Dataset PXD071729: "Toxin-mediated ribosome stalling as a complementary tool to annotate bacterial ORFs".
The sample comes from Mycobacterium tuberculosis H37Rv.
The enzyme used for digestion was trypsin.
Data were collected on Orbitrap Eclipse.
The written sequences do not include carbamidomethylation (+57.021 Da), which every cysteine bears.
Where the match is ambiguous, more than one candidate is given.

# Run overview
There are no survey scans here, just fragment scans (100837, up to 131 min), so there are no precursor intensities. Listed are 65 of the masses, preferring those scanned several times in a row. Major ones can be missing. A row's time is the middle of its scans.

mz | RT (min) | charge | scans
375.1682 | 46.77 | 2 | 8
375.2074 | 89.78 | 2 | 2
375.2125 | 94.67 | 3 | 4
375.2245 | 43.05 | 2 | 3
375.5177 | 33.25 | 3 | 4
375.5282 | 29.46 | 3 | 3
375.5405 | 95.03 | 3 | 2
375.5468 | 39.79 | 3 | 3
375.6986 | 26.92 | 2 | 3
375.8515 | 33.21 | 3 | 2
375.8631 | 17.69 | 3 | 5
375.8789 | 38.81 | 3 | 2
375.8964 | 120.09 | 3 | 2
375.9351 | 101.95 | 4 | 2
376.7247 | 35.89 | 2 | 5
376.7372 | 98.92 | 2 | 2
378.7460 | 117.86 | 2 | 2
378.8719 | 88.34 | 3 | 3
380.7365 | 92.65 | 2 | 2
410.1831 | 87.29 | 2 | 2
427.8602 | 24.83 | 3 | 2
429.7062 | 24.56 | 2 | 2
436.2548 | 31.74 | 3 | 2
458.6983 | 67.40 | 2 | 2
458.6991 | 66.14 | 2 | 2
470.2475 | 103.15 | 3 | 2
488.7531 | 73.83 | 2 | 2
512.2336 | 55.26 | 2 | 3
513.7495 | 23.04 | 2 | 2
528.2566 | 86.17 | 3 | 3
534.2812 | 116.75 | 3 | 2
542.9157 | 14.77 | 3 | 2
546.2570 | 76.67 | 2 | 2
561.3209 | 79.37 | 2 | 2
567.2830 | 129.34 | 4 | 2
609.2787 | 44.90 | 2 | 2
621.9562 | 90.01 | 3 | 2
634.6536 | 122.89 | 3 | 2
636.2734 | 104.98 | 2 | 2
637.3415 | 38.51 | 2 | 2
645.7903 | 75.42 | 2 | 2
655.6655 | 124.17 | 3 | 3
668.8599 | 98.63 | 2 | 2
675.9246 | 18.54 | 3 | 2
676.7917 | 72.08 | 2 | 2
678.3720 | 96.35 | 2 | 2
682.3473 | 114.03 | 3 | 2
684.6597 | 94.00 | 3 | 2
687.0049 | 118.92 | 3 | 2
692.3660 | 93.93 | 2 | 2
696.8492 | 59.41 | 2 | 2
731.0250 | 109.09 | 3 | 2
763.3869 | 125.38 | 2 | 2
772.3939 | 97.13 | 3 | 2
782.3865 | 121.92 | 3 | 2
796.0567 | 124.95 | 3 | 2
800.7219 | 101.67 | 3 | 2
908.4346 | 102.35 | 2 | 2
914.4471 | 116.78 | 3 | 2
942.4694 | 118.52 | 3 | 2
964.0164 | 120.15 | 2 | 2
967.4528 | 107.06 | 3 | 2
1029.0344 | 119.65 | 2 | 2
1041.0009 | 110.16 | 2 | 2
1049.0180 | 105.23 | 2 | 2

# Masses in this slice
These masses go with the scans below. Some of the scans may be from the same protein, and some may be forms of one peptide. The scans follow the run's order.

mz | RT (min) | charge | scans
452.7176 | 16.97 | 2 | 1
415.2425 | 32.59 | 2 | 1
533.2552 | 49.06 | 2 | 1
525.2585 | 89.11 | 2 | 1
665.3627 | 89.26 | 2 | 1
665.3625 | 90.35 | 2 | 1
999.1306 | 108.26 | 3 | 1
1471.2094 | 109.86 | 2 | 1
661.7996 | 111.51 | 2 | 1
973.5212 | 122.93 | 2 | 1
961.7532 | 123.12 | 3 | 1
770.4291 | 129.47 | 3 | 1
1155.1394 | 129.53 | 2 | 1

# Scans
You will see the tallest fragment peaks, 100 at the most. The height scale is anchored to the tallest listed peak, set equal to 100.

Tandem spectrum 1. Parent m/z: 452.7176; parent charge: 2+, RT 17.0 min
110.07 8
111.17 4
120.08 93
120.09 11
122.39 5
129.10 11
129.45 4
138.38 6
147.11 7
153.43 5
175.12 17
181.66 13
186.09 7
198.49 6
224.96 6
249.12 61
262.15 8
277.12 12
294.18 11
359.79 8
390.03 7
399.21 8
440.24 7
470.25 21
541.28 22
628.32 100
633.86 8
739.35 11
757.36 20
Peak annotations: 110.07: immonium H | 120.08: immonium F | 175.12: y1 | 249.12: a2 | 262.15: y2 | 277.12: b2 | 399.21: y3 | 470.25: y4 | 541.28: y5 | 628.32: y6 | 739.35: y7-18 | 757.36: y7
Interpretation: FESAAHSR
Assignment confidence: high
Lower-ranked matches: none close
Source protein: Conserved protein (Rv3075c, I6YF40)

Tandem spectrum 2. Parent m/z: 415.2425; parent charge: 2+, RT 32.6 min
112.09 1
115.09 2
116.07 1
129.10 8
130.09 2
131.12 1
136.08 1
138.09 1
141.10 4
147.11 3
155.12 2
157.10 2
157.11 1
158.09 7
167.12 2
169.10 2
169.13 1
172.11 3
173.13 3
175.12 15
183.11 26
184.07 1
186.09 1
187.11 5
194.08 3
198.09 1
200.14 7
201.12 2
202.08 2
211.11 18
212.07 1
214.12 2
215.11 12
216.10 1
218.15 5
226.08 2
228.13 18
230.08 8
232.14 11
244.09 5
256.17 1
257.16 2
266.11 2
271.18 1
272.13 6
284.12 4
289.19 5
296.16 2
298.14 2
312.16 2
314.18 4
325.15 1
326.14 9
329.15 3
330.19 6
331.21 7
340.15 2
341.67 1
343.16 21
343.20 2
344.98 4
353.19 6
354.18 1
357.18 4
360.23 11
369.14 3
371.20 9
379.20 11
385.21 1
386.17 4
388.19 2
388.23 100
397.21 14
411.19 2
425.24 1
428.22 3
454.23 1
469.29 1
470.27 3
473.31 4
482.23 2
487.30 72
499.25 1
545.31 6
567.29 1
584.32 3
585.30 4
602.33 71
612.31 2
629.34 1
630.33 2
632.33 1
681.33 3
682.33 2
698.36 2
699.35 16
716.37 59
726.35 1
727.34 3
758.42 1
Peak annotations: 129.10: y1-18 | 130.09: y1-17 | 147.11: y1 | 200.14: a2 | 201.12: y2-17 | 211.11: b2-17 | 218.15: y2 | 228.13: b2 | 271.18: y3-18 | 289.19: y3 | 340.15: b3-17 | 343.20: y4-17 | 357.18: b3 | 360.23: y4 | 473.31: y5
Interpretation: INEIAAAK
Assignment confidence: fairly high
Lower-ranked matches: none close
Source protein: Conserved protein (Rv3075c, I6YF40)
Likely also present: LNDVGVGR, 2+, precursor 415.23. Ions: 175.12: y1 | 232.14: y2 | 331.21: y3 | 343.16: b3 | 388.23: y4 | 487.30: y5 | 499.25: b5 | 602.33: y6 | 716.37: y7

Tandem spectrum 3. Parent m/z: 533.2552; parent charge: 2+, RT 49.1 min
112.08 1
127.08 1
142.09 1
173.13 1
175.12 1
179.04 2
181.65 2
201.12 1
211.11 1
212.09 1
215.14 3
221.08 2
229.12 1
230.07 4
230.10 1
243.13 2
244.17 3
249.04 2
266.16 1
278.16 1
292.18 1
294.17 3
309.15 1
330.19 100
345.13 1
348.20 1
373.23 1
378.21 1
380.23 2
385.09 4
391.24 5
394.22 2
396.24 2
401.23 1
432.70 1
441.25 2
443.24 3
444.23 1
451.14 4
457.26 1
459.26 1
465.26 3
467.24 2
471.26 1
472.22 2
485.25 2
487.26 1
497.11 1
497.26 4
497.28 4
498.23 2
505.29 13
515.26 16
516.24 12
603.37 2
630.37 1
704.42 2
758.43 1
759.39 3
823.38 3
Peak annotations: 215.14: a2 | 243.13: b2 | 441.25: y5-64 | 823.38: y8
Interpretation: LEGFNPGGM[Oxidation]K
Assignment confidence: low
Lower-ranked matches: none close
Source protein: S-sulfocysteine synthase (cysK2, Q79FV4), if the peptide is right

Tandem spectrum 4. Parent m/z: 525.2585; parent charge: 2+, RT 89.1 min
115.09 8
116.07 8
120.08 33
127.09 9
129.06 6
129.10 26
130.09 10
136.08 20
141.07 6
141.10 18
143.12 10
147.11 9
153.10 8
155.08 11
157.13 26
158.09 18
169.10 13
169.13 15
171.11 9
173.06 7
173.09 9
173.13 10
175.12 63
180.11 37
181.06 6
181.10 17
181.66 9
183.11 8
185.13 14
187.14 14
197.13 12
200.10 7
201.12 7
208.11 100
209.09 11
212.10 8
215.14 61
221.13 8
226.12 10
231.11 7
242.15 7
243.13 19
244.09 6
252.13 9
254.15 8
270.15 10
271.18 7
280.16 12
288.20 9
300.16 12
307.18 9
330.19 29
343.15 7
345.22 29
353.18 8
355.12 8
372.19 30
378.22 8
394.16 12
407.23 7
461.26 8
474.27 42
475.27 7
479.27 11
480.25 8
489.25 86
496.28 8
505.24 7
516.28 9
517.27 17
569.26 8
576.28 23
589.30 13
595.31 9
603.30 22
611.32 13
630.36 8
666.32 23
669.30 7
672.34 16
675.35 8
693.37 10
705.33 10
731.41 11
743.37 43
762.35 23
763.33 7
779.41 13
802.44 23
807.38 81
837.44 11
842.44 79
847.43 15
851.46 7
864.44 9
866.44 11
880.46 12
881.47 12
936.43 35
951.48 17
Peak annotations: 120.08: immonium F | 129.10: y1-18 | 130.09: y1-17 | 147.11: y1 | 212.10: internal PGG | 215.14: a2 | 243.13: b2 | 300.16: b3 | 343.15: internal PGGM | 489.25: y5 | 603.30: y6 | 807.38: y8 | 936.43: y9
Interpretation: LEGFNPGGMK
Assignment confidence: high
Lower-ranked matches: none close
Source protein: S-sulfocysteine synthase (cysK2, Q79FV4)

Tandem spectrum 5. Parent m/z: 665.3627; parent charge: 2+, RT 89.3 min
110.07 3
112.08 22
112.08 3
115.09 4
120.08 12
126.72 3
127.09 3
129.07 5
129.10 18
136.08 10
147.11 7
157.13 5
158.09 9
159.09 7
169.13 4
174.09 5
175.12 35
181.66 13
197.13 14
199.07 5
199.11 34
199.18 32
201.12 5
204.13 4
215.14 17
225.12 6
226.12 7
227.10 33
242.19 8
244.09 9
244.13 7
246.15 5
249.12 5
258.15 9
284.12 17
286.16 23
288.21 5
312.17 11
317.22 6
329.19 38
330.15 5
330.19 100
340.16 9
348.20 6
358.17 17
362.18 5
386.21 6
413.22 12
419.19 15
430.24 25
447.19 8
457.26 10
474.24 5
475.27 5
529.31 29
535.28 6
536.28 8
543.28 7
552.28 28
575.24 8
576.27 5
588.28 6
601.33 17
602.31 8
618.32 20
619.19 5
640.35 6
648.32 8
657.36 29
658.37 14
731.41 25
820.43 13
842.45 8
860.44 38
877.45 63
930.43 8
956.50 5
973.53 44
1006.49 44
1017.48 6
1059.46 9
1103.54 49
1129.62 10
Peak annotations: 136.08: immonium Y | 158.09: y1-17 | 175.12: y1 | 199.18: a2 | 284.12: internal PEG | 312.17: y3-17 | 329.19: y3 | 430.24: y4 | 447.19: internal PEGY | 529.31: y5 | 552.28: y10^2+ | 640.35: y6-17 | 820.43: y7 | 877.45: y8 | 1006.49: y9 | 1103.54: y10
Interpretation: LLPEGYQVTPGR
Assignment confidence: high
Lower-ranked matches: none close
Source protein: S-sulfocysteine synthase (cysK2, Q79FV4)

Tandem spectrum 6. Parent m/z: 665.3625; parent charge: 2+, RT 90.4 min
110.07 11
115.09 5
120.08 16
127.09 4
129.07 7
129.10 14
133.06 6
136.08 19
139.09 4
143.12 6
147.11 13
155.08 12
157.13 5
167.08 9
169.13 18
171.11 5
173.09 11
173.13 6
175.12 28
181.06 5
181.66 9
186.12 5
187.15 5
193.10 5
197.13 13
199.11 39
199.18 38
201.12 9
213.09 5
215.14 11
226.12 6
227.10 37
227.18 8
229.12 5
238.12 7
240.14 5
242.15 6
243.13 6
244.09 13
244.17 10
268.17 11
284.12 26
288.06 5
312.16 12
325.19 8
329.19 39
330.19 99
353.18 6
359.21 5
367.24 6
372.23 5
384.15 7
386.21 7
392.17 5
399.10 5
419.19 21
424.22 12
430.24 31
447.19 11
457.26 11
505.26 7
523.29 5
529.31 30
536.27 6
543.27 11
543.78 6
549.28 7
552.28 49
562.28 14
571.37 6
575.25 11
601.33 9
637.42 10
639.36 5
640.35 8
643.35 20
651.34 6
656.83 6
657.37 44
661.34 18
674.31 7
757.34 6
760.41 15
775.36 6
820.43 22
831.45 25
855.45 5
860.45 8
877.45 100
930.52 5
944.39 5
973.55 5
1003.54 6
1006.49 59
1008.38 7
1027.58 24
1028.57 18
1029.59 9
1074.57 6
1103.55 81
The same precursor as scan 5. The peaks in common include that scan's y3, y4, y5, y7, y8, y9, y10 and y10^2+.
Peak annotations: 136.08: immonium Y | 175.12: y1 | 199.18: a2 | 227.18: b2 | 284.12: internal PEG | 312.16: y3-17 | 329.19: y3 | 430.24: y4 | 447.19: internal PEGY | 529.31: y5 | 552.28: y10^2+ | 575.25: internal PEGYQ | 639.36: y6-18 | 640.35: y6-17 | 657.37: y6 | 674.31: internal PEGYQV | 820.43: y7 | 877.45: y8 | 1006.49: y9 | 1103.55: y10
Interpretation: LLPEGYQVTPGR
Assignment confidence: high
Lower-ranked matches: none close
Source protein: S-sulfocysteine synthase (cysK2, Q79FV4)
Likely also present: ATEPVAVVGIGCR, 2+, precursor 664.86. Ions: 173.09: b2 | 392.17: y3 | 505.26: y4 | 562.28: y5 | 661.34: y6 | 760.41: y7 | 831.45: y8 | 930.52: y9

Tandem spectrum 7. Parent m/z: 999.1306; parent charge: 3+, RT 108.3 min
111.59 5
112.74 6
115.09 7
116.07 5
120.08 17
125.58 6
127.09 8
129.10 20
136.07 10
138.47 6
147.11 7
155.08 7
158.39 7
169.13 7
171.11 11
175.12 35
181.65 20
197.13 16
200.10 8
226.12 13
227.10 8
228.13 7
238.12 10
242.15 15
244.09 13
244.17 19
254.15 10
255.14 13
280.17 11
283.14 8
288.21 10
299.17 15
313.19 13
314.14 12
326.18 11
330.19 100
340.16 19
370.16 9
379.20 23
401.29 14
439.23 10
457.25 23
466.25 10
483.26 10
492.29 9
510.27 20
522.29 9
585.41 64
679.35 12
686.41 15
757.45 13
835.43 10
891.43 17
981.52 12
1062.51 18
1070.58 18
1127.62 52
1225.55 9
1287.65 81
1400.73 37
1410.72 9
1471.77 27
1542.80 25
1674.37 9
Peak annotations: 136.07: immonium Y | 171.11: b2 | 175.12: y1 | 299.17: b3 | 466.25: y4 | 679.35: y6 | 891.43: y8 | 1225.55: y11
Interpretation: VAQLMAEYPGAWNPNQYGNPDNVGAYR
Assignment confidence: fairly high
Lower-ranked matches: none close
Source protein: S-sulfocysteine synthase (cysK2, Q79FV4)

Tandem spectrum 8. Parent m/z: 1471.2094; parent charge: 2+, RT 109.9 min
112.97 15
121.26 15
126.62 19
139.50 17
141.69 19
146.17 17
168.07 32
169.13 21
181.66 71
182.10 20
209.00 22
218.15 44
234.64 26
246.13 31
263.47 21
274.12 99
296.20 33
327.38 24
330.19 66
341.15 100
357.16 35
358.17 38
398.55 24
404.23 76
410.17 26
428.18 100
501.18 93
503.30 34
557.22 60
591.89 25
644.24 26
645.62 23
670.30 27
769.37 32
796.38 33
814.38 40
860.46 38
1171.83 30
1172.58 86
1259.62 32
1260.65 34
Peak annotations: 218.15: y2 | 246.13: a2 | 274.12: b2 | 296.20: internal PVV | 341.15: internal PDQ | 357.16: internal CPV | 404.23: y3 | 428.18: internal SPDQ | 501.18: internal PDQC | 503.30: y4 | 557.22: internal PSQDE | 670.30: internal PSQDEI | 814.38: b7 | 860.46: y7 | 1172.58: y10 | 1259.62: y11
Interpretation: ICLSPDQCPVVNEGLSPSQDEIVWAK
Assignment confidence: fairly high
Lower-ranked matches: none close
Source protein: Conserved protein (Rv3075c, I6YF40)

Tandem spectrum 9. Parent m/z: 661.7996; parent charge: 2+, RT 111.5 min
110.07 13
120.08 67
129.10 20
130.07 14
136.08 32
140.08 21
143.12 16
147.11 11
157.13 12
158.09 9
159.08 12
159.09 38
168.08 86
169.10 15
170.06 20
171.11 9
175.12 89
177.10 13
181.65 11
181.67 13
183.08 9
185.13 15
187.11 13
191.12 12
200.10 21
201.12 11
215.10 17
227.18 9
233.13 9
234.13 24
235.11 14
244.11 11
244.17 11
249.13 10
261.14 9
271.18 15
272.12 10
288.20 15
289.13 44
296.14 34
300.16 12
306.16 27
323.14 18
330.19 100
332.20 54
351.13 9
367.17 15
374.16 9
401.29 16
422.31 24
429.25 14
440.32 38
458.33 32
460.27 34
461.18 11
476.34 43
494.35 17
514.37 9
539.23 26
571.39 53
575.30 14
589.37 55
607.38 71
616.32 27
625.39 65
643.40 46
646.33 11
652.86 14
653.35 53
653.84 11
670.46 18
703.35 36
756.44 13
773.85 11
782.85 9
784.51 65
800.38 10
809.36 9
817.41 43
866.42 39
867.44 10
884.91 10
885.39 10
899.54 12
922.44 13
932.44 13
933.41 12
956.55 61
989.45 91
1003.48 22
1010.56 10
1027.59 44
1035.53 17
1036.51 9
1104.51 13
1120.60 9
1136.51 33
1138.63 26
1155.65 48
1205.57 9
Peak annotations: 120.08: immonium F | 158.09: y1-17 | 159.09: immonium W | 175.12: y1 | 306.16: a2 | 460.27: y3 | 575.30: y4 | 646.33: y5 | 800.38: y7-17 | 817.41: y7 | 932.44: y8 | 989.45: y9 | 1136.51: y10
Interpretation: WFGDGNADWVR
Assignment confidence: high
Lower-ranked matches: none close
Source protein: Conserved protein (Rv3075c, I6YF40)

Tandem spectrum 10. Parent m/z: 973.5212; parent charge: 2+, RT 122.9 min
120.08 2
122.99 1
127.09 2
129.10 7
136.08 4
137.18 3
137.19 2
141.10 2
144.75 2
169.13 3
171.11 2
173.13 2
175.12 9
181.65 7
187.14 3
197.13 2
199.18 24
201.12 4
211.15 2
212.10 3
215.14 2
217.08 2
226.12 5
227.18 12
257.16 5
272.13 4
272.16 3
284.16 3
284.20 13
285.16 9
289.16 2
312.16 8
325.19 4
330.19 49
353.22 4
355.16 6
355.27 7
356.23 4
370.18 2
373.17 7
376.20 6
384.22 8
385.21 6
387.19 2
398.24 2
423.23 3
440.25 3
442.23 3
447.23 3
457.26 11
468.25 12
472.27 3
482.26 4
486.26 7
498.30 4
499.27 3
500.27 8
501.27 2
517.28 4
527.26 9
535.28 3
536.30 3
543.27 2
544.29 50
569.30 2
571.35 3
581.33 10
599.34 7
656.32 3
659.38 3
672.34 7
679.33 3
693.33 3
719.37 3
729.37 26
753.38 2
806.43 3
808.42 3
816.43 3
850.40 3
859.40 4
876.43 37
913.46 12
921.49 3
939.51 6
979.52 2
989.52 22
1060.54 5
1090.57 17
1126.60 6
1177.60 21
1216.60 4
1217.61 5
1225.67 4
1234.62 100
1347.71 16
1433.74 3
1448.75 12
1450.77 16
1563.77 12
Peak annotations: 120.08: immonium F | 171.11: internal IG | 175.12: y1 | 187.14: internal TI-28 | 197.13: internal TI-18 | 199.18: a2 | 215.14: internal TI | 217.08: internal DT | 226.12: internal QP | 227.18: b2 | 272.16: internal TIG | 284.20: b3 | 289.16: y2 | 370.18: internal PASN | 373.17: internal GVDT | 376.20: y3 | 385.21: internal IGVD | 387.19: internal DTIG | 447.23: y4 | 486.26: y9-18^2+ | 498.30: b5 | 527.26: y5-17 | 544.29: y5 | 571.35: a6 | 581.33: b6-18 | 599.34: b6 | 672.34: y6 | 729.37: y7 | 859.40: y8-17 | 876.43: y8 | 939.51: b10-18 | 989.52: y9 | 1090.57: y10 | 1177.60: y11 | 1216.60: y12-18 | 1217.61: y12-18 isotope | 1234.62: y12 | 1347.71: y13 | 1448.75: y14 | 1563.77: y15
Interpretation: LIGVDTIGSTIFGQPASNR
Assignment confidence: high
Lower-ranked matches: none close
Source protein: S-sulfocysteine synthase (cysK2, Q79FV4)
Likely also present: AGGVVIPQVFFTNSGQVVK, 2+, precursor 974.04. Ions: 285.16: b4 | 384.22: b5 | 979.52: y9 | 1126.60: y10 | 1225.67: y11 | 1450.77: y13

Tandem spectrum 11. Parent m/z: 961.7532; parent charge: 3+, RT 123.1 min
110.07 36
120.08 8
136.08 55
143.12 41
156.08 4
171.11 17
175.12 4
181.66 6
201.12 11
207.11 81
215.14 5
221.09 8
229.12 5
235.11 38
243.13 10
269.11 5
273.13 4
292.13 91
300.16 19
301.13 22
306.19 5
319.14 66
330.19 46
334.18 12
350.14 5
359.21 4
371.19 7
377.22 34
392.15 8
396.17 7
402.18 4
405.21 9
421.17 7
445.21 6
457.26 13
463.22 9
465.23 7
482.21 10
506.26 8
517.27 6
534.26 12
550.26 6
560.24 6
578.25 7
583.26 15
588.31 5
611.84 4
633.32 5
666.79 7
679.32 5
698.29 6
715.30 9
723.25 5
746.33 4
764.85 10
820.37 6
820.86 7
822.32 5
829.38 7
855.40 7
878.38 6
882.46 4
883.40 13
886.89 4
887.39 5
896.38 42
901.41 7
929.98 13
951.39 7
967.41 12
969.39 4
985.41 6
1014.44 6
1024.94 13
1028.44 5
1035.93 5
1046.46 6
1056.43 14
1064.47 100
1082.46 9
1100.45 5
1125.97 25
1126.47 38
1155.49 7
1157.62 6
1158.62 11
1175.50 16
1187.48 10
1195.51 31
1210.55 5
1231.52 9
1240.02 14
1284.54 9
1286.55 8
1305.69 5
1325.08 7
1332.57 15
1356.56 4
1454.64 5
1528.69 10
Peak annotations: 110.07: immonium H | 120.08: immonium F | 136.08: immonium Y | 143.12: internal GI-28 | 171.11: internal GI | 201.12: internal EV-28 | 207.11: a2 | 215.14: internal IE-28 | 221.09: internal YG | 229.12: internal EV | 235.11: b2 | 243.13: internal IE | 269.11: internal HM | 292.13: b3 | 300.16: internal GIE | 301.13: y2-18 | 319.14: y2 | 350.14: internal SDF | 377.22: a4 | 392.15: internal DFE | 402.18: internal TYH | 405.21: b4 | 463.22: internal YGIE | 465.23: internal PVHM | 482.21: y3 | 506.26: a5 | 534.26: b5 | 583.26: y4 | 633.32: b6 | 666.79: y11^2+ | 698.29: y5 | 715.30: internal PTDTYH | 764.85: y13^2+ | 820.37: y14-18^2+ | 886.89: y15^2+ | 887.39: y15^2+ isotope | 896.38: y7 | 967.41: y8 | 1024.94: y17^2+ | 1046.46: y9-18 | 1064.47: y9 | 1082.46: y18^2+ | 1125.97: y19^2+ | 1126.47: y19^2+ isotope | 1175.50: y20^2+ | 1195.51: y10 | 1240.02: y21^2+ | 1325.08: y23^2+ | 1332.57: y11 | 1528.69: y13
Interpretation: AYGIEVSDFEDEPVHMPAPTDTYHY
Assignment confidence: high
Lower-ranked matches: none close
Source protein: Conserved protein (Rv3075c, I6YF40)

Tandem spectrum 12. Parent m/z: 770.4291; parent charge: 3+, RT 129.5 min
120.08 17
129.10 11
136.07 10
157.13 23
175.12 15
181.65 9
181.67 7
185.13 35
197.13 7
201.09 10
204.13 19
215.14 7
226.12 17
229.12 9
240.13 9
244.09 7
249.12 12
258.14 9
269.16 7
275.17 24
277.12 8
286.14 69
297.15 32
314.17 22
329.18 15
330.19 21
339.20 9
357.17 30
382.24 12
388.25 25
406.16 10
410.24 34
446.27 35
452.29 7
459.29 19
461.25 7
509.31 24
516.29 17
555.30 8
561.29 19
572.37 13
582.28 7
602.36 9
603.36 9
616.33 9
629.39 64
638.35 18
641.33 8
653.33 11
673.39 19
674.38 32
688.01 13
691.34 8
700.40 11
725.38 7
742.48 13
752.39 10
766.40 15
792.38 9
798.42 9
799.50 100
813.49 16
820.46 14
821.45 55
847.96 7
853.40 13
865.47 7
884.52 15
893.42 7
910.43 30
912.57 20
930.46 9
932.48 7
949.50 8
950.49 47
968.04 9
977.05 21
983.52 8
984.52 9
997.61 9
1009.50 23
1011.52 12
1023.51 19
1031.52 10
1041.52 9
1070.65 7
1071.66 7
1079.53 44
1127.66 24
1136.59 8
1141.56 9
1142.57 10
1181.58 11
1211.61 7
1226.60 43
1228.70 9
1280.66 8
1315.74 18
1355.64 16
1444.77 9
Peak annotations: 129.10: y1-18 | 204.13: y2 | 226.12: internal APG | 258.14: a3 | 275.17: y3 | 286.14: b3 | 297.15: internal APGA | 329.18: a4 | 339.20: internal IAPG | 357.17: b4 | 388.25: y4 | 410.24: internal PGAAI | 459.29: y5 | 509.31: internal PGAAIV | 572.37: y6 | 582.28: b7 | 629.39: y7 | 653.33: b8 | 742.48: y8 | 766.40: b9 | 799.50: y9 | 820.46: y18-17^2+ | 865.47: b10 | 912.57: y10 | 968.04: y22-18^2+ | 977.05: y22^2+ | 1070.65: y12 | 1071.66: y12 isotope | 1127.66: y13 | 1228.70: y14 | 1315.74: y15 | 1444.77: y16
Interpretation: GDIAPGAAIVESTGGTLGLGLALAGK
Assignment confidence: high
Lower-ranked matches: none close
Source protein: S-sulfocysteine synthase (cysK2, Q79FV4)

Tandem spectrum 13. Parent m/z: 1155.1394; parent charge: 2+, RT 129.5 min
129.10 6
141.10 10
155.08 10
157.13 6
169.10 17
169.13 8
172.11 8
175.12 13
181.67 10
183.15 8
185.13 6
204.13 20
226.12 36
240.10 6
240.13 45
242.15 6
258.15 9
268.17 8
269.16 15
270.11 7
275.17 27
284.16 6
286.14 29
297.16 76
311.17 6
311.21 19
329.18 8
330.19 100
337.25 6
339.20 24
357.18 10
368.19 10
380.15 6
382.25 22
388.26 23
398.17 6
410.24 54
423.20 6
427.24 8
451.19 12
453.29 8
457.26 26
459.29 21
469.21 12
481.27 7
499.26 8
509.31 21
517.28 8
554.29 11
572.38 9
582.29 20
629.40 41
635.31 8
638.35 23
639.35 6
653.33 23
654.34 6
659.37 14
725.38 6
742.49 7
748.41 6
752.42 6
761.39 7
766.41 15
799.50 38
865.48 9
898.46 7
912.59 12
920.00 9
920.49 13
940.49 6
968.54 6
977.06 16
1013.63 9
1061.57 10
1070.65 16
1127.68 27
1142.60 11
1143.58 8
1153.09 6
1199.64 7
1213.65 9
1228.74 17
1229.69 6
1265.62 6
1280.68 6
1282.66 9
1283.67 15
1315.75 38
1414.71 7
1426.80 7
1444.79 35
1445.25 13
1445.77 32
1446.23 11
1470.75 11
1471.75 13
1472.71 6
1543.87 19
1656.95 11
Same neutral mass as scan 12, in a different charge state and at about the same time. The peaks in common include that scan's y8, y9, y10, y12, y13, y15, y16 and y22^2+.
Peak annotations: 129.10: y1-18 | 204.13: y2 | 226.12: internal APG | 242.15: internal GLA | 258.15: a3 | 275.17: y3 | 286.14: b3 | 297.16: internal APGA | 329.18: a4 | 339.20: internal IAPG | 357.18: b4 | 388.26: y4 | 410.24: internal PGAAI | 459.29: y5 | 509.31: internal PGAAIV | 554.29: a7 | 572.38: y6 | 582.29: b7 | 629.40: y7 | 635.31: b8-18 | 653.33: b8 | 742.49: y8 | 748.41: b9-18 | 766.41: b9 | 799.50: y9 | 865.48: b10 | 912.59: y10 | 968.54: y22-17^2+ | 977.06: y22^2+ | 1013.63: y11 | 1070.65: y12 | 1127.68: y13 | 1228.74: y14 | 1315.75: y15 | 1426.80: y16-18 | 1444.79: y16 | 1543.87: y17 | 1656.95: y18
Interpretation: GDIAPGAAIVESTGGTLGLGLALAGK
Assignment confidence: high
Lower-ranked matches: none close
Source protein: S-sulfocysteine synthase (cysK2, Q79FV4)

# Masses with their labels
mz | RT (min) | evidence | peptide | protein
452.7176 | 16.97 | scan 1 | FESAAHSR | Conserved protein (I6YF40)
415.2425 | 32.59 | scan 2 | INEIAAAK | Conserved protein (I6YF40)
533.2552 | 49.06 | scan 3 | LEGFNPGGM[Oxidation]K (uncertain) | cysK2, if the peptide is right
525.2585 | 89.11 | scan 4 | LEGFNPGGMK | cysK2
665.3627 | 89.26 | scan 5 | LLPEGYQVTPGR | cysK2
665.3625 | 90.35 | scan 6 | LLPEGYQVTPGR | cysK2
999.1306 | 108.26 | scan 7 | VAQLMAEYPGAWNPNQYGNPDNVGAYR | cysK2
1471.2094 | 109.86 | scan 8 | ICLSPDQCPVVNEGLSPSQDEIVWAK | Conserved protein (I6YF40)
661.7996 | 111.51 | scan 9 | WFGDGNADWVR | Conserved protein (I6YF40)
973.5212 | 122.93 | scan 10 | LIGVDTIGSTIFGQPASNR | cysK2
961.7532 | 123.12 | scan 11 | AYGIEVSDFEDEPVHMPAPTDTYHY | Conserved protein (I6YF40)
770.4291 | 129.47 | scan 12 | GDIAPGAAIVESTGGTLGLGLALAGK | cysK2
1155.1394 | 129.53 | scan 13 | GDIAPGAAIVESTGGTLGLGLALAGK | cysK2

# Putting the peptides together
- Scans 1, 2, 8, 9 and 11: 5 peptides of Conserved protein (Rv3075c, I6YF40). These scans cover residues 40-47, 74-84, 144-151, 224-249 and 283-307 of its 307 residues.
- Scans 4, 5, 6, 7, 10, 12 and 13: 5 peptides of S-sulfocysteine synthase (cysK2, Q79FV4). These scans cover residues 12-23, 56-65, 80-105, 154-180 and 222-240 of its 372 residues. Scan 3 may belong here too.